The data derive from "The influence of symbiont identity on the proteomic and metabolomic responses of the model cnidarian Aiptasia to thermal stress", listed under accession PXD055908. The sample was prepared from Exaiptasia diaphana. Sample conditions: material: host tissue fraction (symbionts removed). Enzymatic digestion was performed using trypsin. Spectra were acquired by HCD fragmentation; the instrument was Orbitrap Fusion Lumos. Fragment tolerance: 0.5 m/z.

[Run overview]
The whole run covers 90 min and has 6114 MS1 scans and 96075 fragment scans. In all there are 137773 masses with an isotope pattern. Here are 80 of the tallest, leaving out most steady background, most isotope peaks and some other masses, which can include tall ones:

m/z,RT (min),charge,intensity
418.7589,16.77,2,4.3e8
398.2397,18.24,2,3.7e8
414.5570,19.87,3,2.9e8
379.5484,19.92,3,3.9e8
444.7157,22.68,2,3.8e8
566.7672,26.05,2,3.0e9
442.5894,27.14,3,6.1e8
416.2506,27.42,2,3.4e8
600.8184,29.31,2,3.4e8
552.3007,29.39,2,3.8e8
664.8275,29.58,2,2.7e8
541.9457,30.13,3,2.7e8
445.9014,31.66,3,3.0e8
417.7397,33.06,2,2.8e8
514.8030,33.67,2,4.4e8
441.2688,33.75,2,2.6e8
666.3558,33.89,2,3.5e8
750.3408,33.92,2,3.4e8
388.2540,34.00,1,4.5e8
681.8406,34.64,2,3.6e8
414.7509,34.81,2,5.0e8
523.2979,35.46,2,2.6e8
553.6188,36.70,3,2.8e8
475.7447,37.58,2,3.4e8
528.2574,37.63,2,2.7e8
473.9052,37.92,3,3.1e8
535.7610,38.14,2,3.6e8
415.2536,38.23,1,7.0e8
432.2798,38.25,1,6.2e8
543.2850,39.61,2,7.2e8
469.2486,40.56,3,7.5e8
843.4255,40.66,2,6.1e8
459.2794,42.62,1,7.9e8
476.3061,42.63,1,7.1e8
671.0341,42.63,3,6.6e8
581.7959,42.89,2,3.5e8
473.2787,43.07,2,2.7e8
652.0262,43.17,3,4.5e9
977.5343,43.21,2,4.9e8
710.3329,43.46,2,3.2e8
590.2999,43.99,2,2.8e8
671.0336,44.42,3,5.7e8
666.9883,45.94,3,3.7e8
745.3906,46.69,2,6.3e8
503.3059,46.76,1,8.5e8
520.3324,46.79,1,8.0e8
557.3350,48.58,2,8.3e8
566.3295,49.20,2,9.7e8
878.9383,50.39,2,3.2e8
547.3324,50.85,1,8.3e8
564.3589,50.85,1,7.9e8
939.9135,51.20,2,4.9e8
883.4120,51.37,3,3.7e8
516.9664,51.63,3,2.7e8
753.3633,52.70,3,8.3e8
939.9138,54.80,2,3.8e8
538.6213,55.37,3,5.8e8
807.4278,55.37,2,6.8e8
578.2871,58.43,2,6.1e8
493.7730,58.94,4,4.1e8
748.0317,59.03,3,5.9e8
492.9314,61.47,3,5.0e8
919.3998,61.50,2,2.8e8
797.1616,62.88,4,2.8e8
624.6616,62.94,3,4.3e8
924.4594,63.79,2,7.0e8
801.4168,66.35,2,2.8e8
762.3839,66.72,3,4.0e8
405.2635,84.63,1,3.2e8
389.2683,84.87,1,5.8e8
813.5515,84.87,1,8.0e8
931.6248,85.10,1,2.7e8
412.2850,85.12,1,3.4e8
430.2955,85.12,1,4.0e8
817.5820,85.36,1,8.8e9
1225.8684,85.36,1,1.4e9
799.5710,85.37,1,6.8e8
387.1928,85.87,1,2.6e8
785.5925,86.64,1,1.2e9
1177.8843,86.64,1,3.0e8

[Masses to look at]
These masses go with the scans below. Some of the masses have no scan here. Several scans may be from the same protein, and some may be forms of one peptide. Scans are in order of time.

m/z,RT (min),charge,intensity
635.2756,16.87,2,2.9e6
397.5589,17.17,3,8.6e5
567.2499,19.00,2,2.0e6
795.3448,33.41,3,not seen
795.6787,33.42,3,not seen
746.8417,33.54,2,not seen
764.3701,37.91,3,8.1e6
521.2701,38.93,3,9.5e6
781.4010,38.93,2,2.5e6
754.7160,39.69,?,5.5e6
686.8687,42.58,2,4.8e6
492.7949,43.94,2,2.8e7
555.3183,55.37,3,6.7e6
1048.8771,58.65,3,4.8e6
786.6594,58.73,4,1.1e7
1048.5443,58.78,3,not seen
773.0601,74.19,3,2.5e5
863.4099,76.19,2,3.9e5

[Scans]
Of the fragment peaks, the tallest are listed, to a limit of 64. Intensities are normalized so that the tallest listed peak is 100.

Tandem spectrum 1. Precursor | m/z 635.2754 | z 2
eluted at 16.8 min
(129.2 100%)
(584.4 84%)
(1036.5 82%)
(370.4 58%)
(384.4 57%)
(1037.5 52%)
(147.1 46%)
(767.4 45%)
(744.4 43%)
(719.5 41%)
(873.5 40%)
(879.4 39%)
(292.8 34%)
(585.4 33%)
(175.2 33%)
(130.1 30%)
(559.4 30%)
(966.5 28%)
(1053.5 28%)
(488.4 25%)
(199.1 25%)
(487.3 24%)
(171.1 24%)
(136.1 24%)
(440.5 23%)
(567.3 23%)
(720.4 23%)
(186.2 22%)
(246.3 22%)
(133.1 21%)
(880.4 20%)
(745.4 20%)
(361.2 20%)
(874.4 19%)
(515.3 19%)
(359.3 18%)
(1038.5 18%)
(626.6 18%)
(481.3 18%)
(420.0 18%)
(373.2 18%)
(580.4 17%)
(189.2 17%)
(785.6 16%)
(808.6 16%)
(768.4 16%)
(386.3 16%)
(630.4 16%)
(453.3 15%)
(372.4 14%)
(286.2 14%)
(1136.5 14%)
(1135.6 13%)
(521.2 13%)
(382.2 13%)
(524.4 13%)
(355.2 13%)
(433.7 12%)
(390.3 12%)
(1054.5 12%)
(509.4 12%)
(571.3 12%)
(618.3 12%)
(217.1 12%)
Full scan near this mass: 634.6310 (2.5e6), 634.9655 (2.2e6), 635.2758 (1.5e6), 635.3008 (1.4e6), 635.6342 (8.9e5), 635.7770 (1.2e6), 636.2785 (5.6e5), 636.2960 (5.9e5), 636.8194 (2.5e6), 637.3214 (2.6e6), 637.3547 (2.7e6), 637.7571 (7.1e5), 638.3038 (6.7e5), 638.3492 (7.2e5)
Proposed sequence: ESSSC[+57.0215]C[+57.0215]AEIVK (0.99)
From: Uncharacterized protein (A0A913XVX9)
Assignments: 129.2 [y1-18], 147.1 [y1], 189.2 [a2], 199.1 [b2-18], 217.1 [b2], 246.3 [y2], 286.2 [b3-18], 359.3 [y3], 373.2 [b4-18], 440.5 [y7^2+], 488.4 [y4], 559.4 [y5], 626.6 [precursor-18^2+], 719.5 [y6], 720.4 [y6 M+1], 879.4 [y7], 880.4 [y7 M+1], 966.5 [y8], 1036.5 [y9-17], 1037.5 [y9-17 M+1], 1053.5 [y9], 1054.5 [y9 M+1]

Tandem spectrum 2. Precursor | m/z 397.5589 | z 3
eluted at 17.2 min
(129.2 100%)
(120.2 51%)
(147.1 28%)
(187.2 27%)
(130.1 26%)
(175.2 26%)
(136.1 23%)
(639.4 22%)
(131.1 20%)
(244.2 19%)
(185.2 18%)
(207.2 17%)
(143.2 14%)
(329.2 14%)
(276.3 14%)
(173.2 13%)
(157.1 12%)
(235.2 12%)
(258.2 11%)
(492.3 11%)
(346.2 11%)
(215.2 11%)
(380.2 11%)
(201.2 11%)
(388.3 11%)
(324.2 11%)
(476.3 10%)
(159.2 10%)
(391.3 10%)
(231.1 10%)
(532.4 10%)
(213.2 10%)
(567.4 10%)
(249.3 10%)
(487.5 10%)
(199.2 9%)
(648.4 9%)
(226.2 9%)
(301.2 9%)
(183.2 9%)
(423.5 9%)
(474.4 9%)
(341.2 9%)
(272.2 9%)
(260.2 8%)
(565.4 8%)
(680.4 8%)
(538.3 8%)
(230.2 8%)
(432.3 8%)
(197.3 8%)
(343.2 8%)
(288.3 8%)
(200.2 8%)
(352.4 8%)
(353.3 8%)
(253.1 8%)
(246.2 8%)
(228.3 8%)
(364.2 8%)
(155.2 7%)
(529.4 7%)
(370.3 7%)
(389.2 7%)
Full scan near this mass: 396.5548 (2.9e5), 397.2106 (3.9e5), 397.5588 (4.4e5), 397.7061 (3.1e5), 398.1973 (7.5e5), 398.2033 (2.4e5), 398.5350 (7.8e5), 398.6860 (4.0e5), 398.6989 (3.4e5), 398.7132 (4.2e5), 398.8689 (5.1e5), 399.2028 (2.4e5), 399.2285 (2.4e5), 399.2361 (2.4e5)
Proposed sequence: SATKVTEDVIK (0.75)
From: D-3-phosphoglycerate dehydrogenase (A0A913Y8B4), if the peptide is right
Assignments: 129.2 [y1-18], 147.1 [y1], 159.2 [b2], 244.2 [b5^2+], 260.2 [y2 or b3], 370.3 [b4-18], 388.3 [b4], 474.4 [y4]

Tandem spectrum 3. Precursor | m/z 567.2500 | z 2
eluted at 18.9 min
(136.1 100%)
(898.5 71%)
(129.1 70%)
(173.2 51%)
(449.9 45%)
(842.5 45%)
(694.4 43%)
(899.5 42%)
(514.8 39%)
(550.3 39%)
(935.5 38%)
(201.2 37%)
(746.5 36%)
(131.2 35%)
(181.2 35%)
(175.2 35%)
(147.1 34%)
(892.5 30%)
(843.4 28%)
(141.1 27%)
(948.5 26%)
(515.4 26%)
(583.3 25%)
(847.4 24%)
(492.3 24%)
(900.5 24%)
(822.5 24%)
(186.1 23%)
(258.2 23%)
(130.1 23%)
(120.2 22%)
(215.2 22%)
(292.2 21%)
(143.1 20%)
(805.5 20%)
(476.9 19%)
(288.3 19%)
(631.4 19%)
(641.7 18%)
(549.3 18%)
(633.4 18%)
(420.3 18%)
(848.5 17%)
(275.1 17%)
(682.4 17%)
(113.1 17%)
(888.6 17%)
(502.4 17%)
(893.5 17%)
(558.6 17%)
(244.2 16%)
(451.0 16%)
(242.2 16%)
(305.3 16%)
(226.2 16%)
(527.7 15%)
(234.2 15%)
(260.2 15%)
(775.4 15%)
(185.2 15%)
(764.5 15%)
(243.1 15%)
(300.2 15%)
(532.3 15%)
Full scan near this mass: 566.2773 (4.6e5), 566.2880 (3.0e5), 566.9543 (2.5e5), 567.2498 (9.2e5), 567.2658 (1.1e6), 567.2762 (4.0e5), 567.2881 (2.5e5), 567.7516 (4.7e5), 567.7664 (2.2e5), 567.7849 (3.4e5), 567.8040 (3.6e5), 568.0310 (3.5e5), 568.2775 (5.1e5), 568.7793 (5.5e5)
Proposed sequence: YQC[+57.0215]VYDASK (0.99)
From: Uncharacterized protein (A0A913XVX9)
Assignments: 129.1 [y1-18], 147.1 [y1], 234.2 [y2], 275.1 [b2-17], 288.3 [y3-17], 292.2 [b2], 305.3 [y3], 420.3 [y4], 558.6 [precursor-18^2+], 583.3 [y5], 682.4 [y6], 842.5 [y7], 843.4 [y7 M+1]

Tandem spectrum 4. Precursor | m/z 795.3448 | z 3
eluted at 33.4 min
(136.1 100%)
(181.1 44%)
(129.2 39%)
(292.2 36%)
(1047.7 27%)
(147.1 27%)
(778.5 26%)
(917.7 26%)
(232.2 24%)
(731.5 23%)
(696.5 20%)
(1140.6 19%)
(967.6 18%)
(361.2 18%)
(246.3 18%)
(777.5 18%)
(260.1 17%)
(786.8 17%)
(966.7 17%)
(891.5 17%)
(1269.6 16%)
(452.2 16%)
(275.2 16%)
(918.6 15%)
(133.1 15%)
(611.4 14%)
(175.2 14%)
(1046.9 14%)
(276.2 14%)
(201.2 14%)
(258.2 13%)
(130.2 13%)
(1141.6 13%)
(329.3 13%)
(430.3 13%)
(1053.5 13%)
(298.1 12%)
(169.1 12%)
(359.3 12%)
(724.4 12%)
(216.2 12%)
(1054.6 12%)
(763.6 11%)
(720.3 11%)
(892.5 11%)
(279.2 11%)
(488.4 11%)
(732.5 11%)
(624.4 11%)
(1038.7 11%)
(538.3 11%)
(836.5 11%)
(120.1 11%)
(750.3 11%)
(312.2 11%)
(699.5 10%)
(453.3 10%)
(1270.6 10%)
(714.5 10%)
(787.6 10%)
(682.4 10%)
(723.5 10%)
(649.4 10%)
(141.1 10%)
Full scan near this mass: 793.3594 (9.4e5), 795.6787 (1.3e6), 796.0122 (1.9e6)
Relative to scan 1, the neutral mass is about 1114.48 Da heavier. The peaks in common include that scan's y1, y2, y3, y4 and y9.
Proposed sequence: YQC[+57.0215]VYDASKESSSC[+57.0215]C[+57.0215]AEIVK (0.99)
From: Uncharacterized protein (A0A913XVX9)
Assignments: 129.2 [y1-18], 136.1 [imm(Y)], 147.1 [y1], 246.3 [y2], 275.2 [b2-17], 292.2 [b2], 359.3 [y3], 452.2 [b3], 488.4 [y4], 699.5 [y12^2+], 714.5 [b5], 778.5 [y14^2+], 917.7 [y16^2+], 1046.9 [y18^2+], 1053.5 [y9], 1140.6 [y10], 1141.6 [y10 M+1], 1269.6 [y11], 1270.6 [y11 M+1]

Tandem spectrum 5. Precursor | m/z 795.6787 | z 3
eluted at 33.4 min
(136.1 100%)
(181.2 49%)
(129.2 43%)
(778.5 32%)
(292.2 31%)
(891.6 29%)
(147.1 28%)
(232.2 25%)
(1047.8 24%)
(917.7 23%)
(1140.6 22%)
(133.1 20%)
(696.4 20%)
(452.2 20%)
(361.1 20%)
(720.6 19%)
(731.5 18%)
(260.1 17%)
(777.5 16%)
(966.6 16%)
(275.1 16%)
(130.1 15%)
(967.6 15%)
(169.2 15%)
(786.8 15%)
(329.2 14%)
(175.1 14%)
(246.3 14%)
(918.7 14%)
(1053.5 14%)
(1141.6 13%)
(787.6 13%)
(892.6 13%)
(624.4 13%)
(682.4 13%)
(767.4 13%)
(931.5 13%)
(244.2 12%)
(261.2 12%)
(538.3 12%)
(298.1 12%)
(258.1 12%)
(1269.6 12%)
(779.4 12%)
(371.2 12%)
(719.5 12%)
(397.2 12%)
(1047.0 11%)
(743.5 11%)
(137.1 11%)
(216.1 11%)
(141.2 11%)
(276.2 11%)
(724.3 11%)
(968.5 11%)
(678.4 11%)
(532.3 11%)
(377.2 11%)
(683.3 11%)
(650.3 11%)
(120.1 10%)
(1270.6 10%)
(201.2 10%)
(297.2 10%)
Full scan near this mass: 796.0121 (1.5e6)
Proposed sequence: YQC[+57.0215]VYDASKESSSC[+57.0215]C[+57.0215]AEIVK at M+1 (0.99)
From: Uncharacterized protein (A0A913XVX9)
Assignments: 129.2 [y1-18], 136.1 [imm(Y)], 147.1 [y1], 246.3 [y2], 275.1 [b2-17], 292.2 [b2], 452.2 [b3], 719.5 [y6], 778.5 [y14^2+], 917.7 [y16^2+], 966.6 [y8], 1047.0 [y18^2+], 1053.5 [y9], 1140.6 [y10], 1141.6 [y10 M+1], 1269.6 [y11], 1270.6 [y11 M+1]

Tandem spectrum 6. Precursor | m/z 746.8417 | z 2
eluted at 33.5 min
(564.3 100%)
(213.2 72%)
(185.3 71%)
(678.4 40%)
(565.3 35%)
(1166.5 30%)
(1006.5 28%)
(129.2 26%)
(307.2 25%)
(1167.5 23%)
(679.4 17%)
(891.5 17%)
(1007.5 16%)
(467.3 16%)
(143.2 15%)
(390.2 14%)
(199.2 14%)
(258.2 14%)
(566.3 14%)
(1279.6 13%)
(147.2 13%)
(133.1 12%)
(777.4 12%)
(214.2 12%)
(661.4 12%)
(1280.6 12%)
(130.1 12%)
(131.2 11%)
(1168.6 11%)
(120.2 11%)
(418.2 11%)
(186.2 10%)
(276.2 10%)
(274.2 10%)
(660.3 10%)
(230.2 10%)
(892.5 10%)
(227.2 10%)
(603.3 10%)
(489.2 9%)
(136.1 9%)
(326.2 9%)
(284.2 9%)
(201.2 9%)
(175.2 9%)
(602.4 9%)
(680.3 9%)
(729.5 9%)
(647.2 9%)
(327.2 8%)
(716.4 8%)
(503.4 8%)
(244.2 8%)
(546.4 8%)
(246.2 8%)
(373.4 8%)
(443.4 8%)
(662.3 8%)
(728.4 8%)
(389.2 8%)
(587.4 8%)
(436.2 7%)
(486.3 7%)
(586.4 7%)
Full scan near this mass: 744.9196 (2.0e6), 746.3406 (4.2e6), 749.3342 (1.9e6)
Proposed sequence: VLLC[+57.0215]DNVNPC[+57.0215]C[+57.0215]K at M+1 (0.99)
From: D-3-phosphoglycerate dehydrogenase (A0A913Y8B4)
Assignments: 129.2 [y1-18], 147.2 [y1], 185.3 [a2], 213.2 [b2], 307.2 [y2], 326.2 [b3], 389.2 [y6^2+], 467.3 [y3], 486.3 [b4], 546.4 [y4-18], 564.3 [y4], 565.3 [y4 M+1], 660.3 [y5-18], 661.4 [y5-17], 678.4 [y5], 679.4 [y5 M+1], 777.4 [y6], 891.5 [y7], 892.5 [y7 M+1], 1006.5 [y8], 1007.5 [y8 M+1], 1166.5 [y9], 1167.5 [y9 M+1], 1279.6 [y10], 1280.6 [y10 M+1]

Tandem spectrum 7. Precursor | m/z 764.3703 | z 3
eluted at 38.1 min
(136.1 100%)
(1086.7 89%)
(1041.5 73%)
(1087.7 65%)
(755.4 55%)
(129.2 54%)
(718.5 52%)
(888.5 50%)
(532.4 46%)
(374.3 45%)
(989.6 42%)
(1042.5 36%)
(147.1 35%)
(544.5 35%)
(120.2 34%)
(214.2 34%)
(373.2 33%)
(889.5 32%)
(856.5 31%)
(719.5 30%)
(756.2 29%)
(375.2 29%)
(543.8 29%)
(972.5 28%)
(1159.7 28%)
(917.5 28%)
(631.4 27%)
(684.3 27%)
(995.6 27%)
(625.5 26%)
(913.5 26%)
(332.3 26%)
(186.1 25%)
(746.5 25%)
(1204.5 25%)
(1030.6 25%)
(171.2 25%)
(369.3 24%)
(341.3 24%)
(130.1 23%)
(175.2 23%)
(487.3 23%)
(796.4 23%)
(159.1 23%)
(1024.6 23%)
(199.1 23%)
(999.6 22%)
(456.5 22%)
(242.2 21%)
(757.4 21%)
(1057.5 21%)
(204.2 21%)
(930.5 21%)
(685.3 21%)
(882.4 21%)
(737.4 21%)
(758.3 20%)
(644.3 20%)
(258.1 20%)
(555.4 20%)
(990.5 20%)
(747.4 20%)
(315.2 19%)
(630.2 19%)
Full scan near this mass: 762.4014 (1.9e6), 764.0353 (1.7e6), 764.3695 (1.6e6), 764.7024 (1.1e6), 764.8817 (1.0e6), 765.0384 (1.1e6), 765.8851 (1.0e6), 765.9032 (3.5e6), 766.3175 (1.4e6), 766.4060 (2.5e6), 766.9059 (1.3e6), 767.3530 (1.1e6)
Proposed sequence: TSHDNEATGQYPTGLSVSIQGK at M+1 (0.99)
From: D-3-phosphoglycerate dehydrogenase (A0A913Y8B4)
Assignments: 129.2 [y1-18], 136.1 [imm(Y)], 147.1 [y1], 171.2 [b2-18], 186.1 [y2-18], 204.2 [y2], 315.2 [y3-17], 332.3 [y3], 532.4 [y5], 543.8 [y11^2+], 555.4 [b5], 625.5 [y12^2+], 631.4 [y6], 684.3 [b6], 718.5 [y7], 719.5 [y7 M+1], 737.4 [b7-18], 755.4 [b7], 756.2 [b7 M+1], 856.5 [b8], 888.5 [y9], 889.5 [y9 M+1], 913.5 [b9], 989.6 [y10], 990.5 [y10 M+1], 1041.5 [b10], 1042.5 [b10 M+1], 1086.7 [y11], 1087.7 [y11 M+1], 1204.5 [b11]

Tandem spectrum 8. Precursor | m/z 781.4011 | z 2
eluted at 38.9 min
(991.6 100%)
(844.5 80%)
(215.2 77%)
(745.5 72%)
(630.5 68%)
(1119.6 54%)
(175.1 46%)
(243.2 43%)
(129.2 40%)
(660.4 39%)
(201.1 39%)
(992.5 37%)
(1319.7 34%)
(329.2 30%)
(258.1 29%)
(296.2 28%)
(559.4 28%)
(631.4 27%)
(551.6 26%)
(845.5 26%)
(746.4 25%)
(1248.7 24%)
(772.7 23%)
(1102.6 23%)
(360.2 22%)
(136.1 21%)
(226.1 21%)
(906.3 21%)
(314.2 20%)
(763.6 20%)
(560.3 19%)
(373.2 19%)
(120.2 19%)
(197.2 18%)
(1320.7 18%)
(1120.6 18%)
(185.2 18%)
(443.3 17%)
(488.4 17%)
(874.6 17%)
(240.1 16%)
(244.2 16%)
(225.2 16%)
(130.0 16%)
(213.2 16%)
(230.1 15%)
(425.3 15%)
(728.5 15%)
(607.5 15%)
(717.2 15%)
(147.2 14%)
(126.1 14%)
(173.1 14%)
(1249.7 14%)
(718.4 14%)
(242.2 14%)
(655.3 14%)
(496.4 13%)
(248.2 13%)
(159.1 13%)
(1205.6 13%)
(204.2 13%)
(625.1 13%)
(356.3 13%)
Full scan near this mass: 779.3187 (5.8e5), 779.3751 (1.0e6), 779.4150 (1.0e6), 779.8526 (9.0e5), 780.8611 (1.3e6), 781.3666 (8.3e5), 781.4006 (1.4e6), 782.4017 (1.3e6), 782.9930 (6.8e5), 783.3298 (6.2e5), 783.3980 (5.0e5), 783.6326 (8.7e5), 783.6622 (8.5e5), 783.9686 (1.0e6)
Proposed sequence: EIAEQFVDAAQGKR (0.99)
From: D-3-phosphoglycerate dehydrogenase (A0A913Y8B4)
Assignments: 120.2 [imm(F)], 175.1 [y1], 215.2 [a2], 225.2 [b2-18], 243.2 [b2], 296.2 [b3-18], 314.2 [b3], 360.2 [y3], 373.2 [y7^2+], 425.3 [b4-18], 443.3 [b4], 488.4 [y4], 496.4 [y9^2+], 559.4 [y5], 625.1 [y11^2+], 630.5 [y6], 631.4 [y6 M+1], 660.4 [y12^2+], 717.2 [y13^2+], 718.4 [b6], 745.5 [y7], 746.4 [y7 M+1], 772.7 [precursor-18^2+], 844.5 [y8], 845.5 [y8 M+1], 991.6 [y9], 992.5 [y9 M+1], 1102.6 [y10-17], 1119.6 [y10], 1120.6 [y10 M+1], 1248.7 [y11], 1249.7 [y11 M+1], 1319.7 [y12], 1320.7 [y12 M+1]

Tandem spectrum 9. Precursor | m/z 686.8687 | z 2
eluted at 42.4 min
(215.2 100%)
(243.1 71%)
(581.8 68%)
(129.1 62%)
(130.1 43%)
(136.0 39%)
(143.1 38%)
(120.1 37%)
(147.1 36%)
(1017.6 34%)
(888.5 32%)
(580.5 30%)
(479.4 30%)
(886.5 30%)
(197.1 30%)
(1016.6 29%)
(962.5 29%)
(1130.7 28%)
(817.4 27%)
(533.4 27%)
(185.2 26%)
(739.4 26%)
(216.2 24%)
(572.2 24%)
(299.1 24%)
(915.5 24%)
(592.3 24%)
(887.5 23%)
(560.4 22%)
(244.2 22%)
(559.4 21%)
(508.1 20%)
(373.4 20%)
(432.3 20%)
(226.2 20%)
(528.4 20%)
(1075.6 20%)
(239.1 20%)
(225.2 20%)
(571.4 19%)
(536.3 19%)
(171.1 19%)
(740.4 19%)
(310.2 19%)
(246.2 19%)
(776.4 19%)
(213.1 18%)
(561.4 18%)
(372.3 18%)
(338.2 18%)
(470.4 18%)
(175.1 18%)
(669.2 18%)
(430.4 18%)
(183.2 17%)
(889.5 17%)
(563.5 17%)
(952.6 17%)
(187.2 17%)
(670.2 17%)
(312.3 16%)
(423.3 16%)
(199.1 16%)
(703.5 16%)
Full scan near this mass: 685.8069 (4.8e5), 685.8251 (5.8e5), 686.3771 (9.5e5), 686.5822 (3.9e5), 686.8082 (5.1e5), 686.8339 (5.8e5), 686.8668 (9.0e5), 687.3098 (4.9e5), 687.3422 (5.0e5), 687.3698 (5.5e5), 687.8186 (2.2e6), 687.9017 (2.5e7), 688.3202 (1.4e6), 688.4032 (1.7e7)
Proposed sequence: EILEANGITADVK (0.99)
From: D-3-phosphoglycerate dehydrogenase (A0A913Y8B4)
Assignments: 129.1 [y1-18], 147.1 [y1], 215.2 [a2], 225.2 [b2-18], 243.1 [b2], 246.2 [y2], 338.2 [b3-18], 432.3 [y4], 528.4 [a5], 533.4 [y5], 703.5 [y7], 817.4 [y8], 888.5 [y9], 889.5 [y9 M+1], 1017.6 [y10], 1130.7 [y11]

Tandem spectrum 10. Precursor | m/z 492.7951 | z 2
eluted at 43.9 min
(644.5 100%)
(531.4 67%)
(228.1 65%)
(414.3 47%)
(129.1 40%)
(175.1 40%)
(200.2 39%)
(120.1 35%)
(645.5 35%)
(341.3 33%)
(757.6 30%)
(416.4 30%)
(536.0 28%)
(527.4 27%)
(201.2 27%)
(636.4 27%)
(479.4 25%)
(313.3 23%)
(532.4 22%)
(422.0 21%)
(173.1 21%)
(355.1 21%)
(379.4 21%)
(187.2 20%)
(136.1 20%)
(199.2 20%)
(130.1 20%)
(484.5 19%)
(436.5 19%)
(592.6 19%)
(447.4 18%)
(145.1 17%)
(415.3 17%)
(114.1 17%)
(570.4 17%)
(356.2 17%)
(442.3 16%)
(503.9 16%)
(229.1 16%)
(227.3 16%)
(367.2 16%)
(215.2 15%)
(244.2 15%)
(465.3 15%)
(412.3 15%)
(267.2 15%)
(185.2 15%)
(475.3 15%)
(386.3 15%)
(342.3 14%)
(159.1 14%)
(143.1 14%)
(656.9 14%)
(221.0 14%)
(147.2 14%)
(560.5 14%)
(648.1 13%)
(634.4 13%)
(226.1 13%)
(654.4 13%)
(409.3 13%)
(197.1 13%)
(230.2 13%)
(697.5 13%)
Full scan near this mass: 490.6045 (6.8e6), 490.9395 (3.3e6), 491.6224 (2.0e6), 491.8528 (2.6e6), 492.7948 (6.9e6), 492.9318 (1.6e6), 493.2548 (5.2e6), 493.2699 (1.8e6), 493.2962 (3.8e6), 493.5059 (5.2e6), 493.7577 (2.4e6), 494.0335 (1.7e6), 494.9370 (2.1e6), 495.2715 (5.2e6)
Proposed sequence: [+42.0106]-ANLLDIKR (0.99)
From: D-3-phosphoglycerate dehydrogenase (A0A913Y8B4)
Assignments: 114.1 [b1], 175.1 [y1], 200.2 [a2], 228.1 [b2], 313.3 [a3], 341.3 [b3], 379.4 [y6^2+], 416.4 [y3], 531.4 [y4], 532.4 [y4 M+1], 644.5 [y5], 645.5 [y5 M+1], 757.6 [y6]

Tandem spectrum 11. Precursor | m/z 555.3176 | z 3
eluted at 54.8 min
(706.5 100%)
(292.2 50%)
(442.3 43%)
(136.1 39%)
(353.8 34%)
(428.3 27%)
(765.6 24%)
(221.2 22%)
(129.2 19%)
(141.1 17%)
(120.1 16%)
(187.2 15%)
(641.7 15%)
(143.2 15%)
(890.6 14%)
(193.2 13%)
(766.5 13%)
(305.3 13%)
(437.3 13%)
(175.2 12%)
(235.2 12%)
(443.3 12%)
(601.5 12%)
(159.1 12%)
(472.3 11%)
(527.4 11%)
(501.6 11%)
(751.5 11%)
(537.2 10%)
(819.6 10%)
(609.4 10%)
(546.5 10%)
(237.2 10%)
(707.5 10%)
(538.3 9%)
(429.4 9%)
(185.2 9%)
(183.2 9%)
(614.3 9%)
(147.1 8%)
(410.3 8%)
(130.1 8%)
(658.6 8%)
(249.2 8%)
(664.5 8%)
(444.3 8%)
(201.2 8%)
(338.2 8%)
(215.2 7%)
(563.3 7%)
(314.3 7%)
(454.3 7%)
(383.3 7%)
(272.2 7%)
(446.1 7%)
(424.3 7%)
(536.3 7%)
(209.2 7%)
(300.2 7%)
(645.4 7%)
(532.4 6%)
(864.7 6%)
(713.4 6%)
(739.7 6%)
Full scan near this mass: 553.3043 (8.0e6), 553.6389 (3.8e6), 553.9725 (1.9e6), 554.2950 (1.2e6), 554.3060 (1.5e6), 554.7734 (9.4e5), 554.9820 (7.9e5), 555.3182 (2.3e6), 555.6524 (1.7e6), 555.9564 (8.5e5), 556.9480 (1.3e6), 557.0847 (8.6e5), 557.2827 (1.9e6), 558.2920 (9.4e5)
Proposed sequence: ADYITVHVPLIPPTK (0.99)
From: D-3-phosphoglycerate dehydrogenase (A0A913Y8B4)
Assignments: 129.2 [y1-18], 136.1 [imm(Y)], 147.1 [y1], 159.1 [a2], 187.2 [b2], 383.3 [y7^2+], 442.3 [y4], 443.3 [y4 M+1], 501.6 [y9^2+], 536.3 [a5], 546.5 [b10-18^2+ or b5-18], 601.5 [y11^2+], 645.4 [b6-18], 739.7 [y13^2+], 765.6 [y7], 766.5 [y7 M+1], 864.7 [y8]

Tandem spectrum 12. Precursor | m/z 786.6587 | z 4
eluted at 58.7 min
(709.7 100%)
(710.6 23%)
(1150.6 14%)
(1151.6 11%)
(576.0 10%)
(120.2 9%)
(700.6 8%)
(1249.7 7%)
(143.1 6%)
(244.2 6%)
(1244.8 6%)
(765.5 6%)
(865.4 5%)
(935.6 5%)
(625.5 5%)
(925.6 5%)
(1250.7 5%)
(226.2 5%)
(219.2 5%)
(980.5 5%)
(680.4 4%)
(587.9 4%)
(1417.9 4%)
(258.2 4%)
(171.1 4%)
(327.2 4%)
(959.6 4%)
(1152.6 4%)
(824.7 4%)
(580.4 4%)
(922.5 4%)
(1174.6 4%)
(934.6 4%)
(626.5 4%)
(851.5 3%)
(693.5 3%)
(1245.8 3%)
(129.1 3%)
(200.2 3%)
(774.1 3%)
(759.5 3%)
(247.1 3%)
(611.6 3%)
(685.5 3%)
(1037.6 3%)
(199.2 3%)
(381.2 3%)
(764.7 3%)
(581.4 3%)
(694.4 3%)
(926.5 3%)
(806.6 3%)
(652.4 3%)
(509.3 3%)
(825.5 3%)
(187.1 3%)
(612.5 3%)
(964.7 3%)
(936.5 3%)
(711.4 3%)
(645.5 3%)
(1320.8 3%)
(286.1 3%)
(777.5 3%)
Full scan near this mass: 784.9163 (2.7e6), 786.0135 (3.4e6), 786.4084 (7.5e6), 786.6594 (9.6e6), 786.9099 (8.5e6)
Proposed sequence: GLESGHVGGAGLDVFVTEPPTGTSALLAQHPK at M+1 (0.99)
From: D-3-phosphoglycerate dehydrogenase (A0A913Y8B4)
Assignments: 120.2 [imm(F)], 129.1 [y1-18], 143.1 [a2], 171.1 [b2], 226.2 [y2-18], 244.2 [y2], 381.2 [y3], 509.3 [y4], 576.0 [b13^2+], 580.4 [y5], 680.4 [b7], 693.5 [y6], 709.7 [y14^2+], 806.6 [y7], 824.7 [y16^2+], 865.4 [b10], 922.5 [b11], 964.7 [y9], 1150.6 [b13], 1151.6 [b13 M+1], 1249.7 [b14], 1250.7 [b14 M+1], 1320.8 [y13], 1417.9 [y14]

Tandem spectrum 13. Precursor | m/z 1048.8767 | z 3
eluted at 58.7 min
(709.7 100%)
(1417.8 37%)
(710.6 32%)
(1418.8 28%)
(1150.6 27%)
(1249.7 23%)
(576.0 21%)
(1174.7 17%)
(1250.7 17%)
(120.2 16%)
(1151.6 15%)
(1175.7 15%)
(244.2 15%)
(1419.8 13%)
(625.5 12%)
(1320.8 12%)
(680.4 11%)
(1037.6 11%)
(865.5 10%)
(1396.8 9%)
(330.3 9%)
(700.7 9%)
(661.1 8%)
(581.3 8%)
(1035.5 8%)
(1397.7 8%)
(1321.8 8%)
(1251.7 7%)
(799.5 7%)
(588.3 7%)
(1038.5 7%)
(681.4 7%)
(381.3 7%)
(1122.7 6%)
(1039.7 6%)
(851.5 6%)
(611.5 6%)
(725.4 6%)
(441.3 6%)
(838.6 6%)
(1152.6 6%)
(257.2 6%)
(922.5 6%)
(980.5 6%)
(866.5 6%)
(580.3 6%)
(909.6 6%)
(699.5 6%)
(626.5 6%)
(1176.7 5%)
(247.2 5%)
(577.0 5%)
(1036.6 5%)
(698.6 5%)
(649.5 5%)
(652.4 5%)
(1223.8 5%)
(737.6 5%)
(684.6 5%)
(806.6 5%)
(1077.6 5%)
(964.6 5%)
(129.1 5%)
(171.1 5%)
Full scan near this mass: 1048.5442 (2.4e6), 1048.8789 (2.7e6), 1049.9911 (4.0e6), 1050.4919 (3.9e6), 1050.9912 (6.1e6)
Proposed sequence: GLESGHVGGAGLDVFVTEPPTGTSALLAQHPK at M+2 (0.99)
From: D-3-phosphoglycerate dehydrogenase (A0A913Y8B4)
Assignments: 120.2 [imm(F)], 129.1 [y1-18], 171.1 [b2], 244.2 [y2], 381.3 [y3], 576.0 [b13^2+], 580.3 [y5], 581.3 [b6], 625.5 [b14^2+], 652.4 [a7], 661.1 [y13^2+], 680.4 [b7], 709.7 [y14^2+], 806.6 [y7], 865.5 [b10], 866.5 [b10 M+1], 922.5 [b11], 964.6 [y9], 1035.5 [b12], 1036.6 [b12 M+1], 1122.7 [y11], 1150.6 [b13], 1151.6 [b13 M+1], 1223.8 [y12], 1249.7 [b14], 1250.7 [b14 M+1], 1320.8 [y13], 1321.8 [y13 M+1], 1396.8 [b15], 1397.7 [b15 M+1], 1417.8 [y14], 1418.8 [y14 M+1]

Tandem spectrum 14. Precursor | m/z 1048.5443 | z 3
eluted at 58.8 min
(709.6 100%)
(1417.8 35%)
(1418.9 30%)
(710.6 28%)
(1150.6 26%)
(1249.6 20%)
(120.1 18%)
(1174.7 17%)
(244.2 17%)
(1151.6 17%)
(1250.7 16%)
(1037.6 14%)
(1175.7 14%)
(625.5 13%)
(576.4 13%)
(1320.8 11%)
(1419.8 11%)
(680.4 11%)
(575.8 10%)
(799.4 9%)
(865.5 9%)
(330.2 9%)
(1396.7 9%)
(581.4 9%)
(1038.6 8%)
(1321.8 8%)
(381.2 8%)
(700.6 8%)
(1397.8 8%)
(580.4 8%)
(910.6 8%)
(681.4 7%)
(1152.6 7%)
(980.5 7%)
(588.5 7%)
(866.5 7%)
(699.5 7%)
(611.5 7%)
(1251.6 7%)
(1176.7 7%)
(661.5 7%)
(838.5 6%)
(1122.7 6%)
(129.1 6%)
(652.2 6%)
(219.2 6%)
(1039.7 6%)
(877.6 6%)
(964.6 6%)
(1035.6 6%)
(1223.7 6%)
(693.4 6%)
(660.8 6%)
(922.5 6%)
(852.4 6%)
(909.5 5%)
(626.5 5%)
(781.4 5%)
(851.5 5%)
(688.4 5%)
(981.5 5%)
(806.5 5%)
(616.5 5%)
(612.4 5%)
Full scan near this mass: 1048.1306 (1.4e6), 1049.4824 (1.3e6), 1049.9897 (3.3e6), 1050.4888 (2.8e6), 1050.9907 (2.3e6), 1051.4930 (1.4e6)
Proposed sequence: GLESGHVGGAGLDVFVTEPPTGTSALLAQHPK at M+1 (0.99)
From: D-3-phosphoglycerate dehydrogenase (A0A913Y8B4)
Assignments: 120.1 [imm(F)], 129.1 [y1-18], 244.2 [y2], 381.2 [y3], 575.8 [b13^2+], 580.4 [y5], 581.4 [b6], 625.5 [b14^2+], 680.4 [b7], 693.4 [y6], 709.6 [y14^2+], 799.4 [b17^2+], 806.5 [y7], 865.5 [b10], 877.6 [y8], 922.5 [b11], 964.6 [y9], 1035.6 [b12], 1122.7 [y11], 1150.6 [b13], 1151.6 [b13 M+1], 1223.7 [y12], 1249.6 [b14], 1250.7 [b14 M+1], 1320.8 [y13], 1321.8 [y13 M+1], 1396.7 [b15], 1397.8 [b15 M+1], 1417.8 [y14], 1418.9 [y14 M+1]

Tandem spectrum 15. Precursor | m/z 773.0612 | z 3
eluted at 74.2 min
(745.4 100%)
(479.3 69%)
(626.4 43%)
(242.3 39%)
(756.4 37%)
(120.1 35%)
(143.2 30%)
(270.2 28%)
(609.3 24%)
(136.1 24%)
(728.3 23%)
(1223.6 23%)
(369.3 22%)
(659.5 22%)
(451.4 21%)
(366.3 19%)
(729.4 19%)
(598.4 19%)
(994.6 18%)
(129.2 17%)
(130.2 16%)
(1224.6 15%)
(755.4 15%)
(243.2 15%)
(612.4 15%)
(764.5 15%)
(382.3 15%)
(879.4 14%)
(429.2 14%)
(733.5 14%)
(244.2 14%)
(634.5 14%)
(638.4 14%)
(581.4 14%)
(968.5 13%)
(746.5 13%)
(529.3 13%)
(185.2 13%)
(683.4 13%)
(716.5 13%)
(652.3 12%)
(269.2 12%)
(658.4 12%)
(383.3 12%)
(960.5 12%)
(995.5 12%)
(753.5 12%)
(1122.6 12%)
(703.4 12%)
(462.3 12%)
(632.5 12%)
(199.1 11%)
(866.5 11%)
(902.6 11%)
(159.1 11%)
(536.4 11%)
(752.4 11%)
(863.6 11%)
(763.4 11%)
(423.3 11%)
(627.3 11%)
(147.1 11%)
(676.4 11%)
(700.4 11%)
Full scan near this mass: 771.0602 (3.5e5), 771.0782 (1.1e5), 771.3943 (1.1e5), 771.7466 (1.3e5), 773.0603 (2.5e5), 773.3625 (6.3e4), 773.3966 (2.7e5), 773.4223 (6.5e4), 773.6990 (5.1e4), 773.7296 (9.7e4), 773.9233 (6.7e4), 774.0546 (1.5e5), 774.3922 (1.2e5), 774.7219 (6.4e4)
Proposed sequence: [+57.0215]-LVVWGANPSITQDDLDLFEK (0.70)
From: AB hydrolase-1 domain-containing protein (A0A913Y7G4), if the peptide is right
Assignments: 120.1 [imm(F)], 129.2 [y1-18], 143.2 [a1], 147.1 [y1], 159.1 [imm(W)], 242.3 [a2], 270.2 [b2], 369.3 [b3], 423.3 [y3], 536.4 [y4], 598.4 [b11^2+], 612.4 [b5 or y10^2+], 683.4 [b6], 764.5 [y6], 879.4 [y7], 994.6 [y8], 995.5 [y8 M+1], 1122.6 [y9], 1223.6 [y10], 1224.6 [y10 M+1]

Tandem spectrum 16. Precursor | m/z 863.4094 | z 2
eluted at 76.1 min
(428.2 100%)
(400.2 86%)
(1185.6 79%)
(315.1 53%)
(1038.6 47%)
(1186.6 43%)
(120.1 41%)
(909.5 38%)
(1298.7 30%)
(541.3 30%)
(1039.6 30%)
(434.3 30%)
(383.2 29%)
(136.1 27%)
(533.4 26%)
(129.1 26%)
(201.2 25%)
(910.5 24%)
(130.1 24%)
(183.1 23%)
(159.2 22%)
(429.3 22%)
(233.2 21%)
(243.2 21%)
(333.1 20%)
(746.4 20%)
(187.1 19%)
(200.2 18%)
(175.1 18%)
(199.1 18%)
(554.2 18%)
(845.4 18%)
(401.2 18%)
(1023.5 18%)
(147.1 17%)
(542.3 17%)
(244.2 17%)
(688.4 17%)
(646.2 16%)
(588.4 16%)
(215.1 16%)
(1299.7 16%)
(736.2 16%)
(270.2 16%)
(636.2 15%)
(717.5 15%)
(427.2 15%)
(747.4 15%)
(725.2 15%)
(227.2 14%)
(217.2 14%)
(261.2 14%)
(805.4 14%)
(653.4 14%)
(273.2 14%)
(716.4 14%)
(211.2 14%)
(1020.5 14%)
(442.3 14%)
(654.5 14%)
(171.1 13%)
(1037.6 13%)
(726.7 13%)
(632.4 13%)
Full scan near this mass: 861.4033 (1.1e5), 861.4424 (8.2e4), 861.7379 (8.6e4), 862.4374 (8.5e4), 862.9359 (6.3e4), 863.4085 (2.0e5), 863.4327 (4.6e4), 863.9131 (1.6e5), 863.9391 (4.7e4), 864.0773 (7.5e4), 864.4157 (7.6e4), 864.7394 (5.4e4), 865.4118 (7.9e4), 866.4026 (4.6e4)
Proposed sequence: C[+39.9949]GNILFEYNVVTGEK (0.75)
From: Uncharacterized protein (A0A913Y9K1), if the peptide is right
Assignments: 120.1 [imm(F)], 129.1 [y1-18], 136.1 [imm(Y)], 147.1 [y1], 183.1 [b2-18], 201.2 [b2], 315.1 [b3], 333.1 [y3], 400.2 [a4], 428.2 [b4], 429.3 [b4 M+1], 434.3 [y4], 533.4 [y5], 541.3 [b5], 632.4 [y6], 688.4 [b6], 746.4 [y7], 909.5 [y8], 910.5 [y8 M+1], 1038.6 [y9], 1039.6 [y9 M+1], 1185.6 [y10], 1186.6 [y10 M+1], 1298.7 [y11], 1299.7 [y11 M+1]

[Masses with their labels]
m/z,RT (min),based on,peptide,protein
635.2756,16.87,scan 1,ESSSC[+57.0215]C[+57.0215]AEIVK,Uncharacterized protein (A0A913XVX9)
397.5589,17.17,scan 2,SATKVTEDVIK (uncertain),"D-3-phosphoglycerate dehydrogenase (A0A913Y8B4), if the peptide is right"
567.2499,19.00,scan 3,YQC[+57.0215]VYDASK,Uncharacterized protein (A0A913XVX9)
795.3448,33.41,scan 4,YQC[+57.0215]VYDASKESSSC[+57.0215]C[+57.0215]AEIVK,Uncharacterized protein (A0A913XVX9)
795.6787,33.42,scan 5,YQC[+57.0215]VYDASKESSSC[+57.0215]C[+57.0215]AEIVK at M+1,Uncharacterized protein (A0A913XVX9)
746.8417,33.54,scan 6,VLLC[+57.0215]DNVNPC[+57.0215]C[+57.0215]K at M+1,D-3-phosphoglycerate dehydrogenase (A0A913Y8B4)
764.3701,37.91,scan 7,TSHDNEATGQYPTGLSVSIQGK at M+1,D-3-phosphoglycerate dehydrogenase (A0A913Y8B4)
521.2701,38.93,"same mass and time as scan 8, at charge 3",EIAEQFVDAAQGKR,D-3-phosphoglycerate dehydrogenase (A0A913Y8B4)
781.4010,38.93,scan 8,EIAEQFVDAAQGKR,D-3-phosphoglycerate dehydrogenase (A0A913Y8B4)
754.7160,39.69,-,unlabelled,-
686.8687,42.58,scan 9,EILEANGITADVK,D-3-phosphoglycerate dehydrogenase (A0A913Y8B4)
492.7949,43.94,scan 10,[+42.0106]-ANLLDIKR,D-3-phosphoglycerate dehydrogenase (A0A913Y8B4)
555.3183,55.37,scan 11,ADYITVHVPLIPPTK,D-3-phosphoglycerate dehydrogenase (A0A913Y8B4)
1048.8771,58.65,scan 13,GLESGHVGGAGLDVFVTEPPTGTSALLAQHPK at M+2,D-3-phosphoglycerate dehydrogenase (A0A913Y8B4)
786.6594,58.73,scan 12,GLESGHVGGAGLDVFVTEPPTGTSALLAQHPK at M+1,D-3-phosphoglycerate dehydrogenase (A0A913Y8B4)
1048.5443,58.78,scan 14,GLESGHVGGAGLDVFVTEPPTGTSALLAQHPK at M+1,D-3-phosphoglycerate dehydrogenase (A0A913Y8B4)
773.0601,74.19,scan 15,[+57.0215]-LVVWGANPSITQDDLDLFEK (uncertain),"AB hydrolase-1 domain-containing protein (A0A913Y7G4), if the peptide is right"
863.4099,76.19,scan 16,C[+39.9949]GNILFEYNVVTGEK (uncertain),"Uncharacterized protein (A0A913Y9K1), if the peptide is right"

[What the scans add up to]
- Scans 1, 3, 4 and 5: 3 peptides of Uncharacterized protein (A0A913XVX9). These scans cover residues 97-116 of its 201 residues.
- Scans 6, 7, 8, 9, 10, 11, 12, 13 and 14: 7 peptides of D-3-phosphoglycerate dehydrogenase (A0A913Y8B4). These scans cover residues 2-34, 201-215, 249-280, 301-314 and 403-424 of its 520 residues. Scan 2 may belong here too.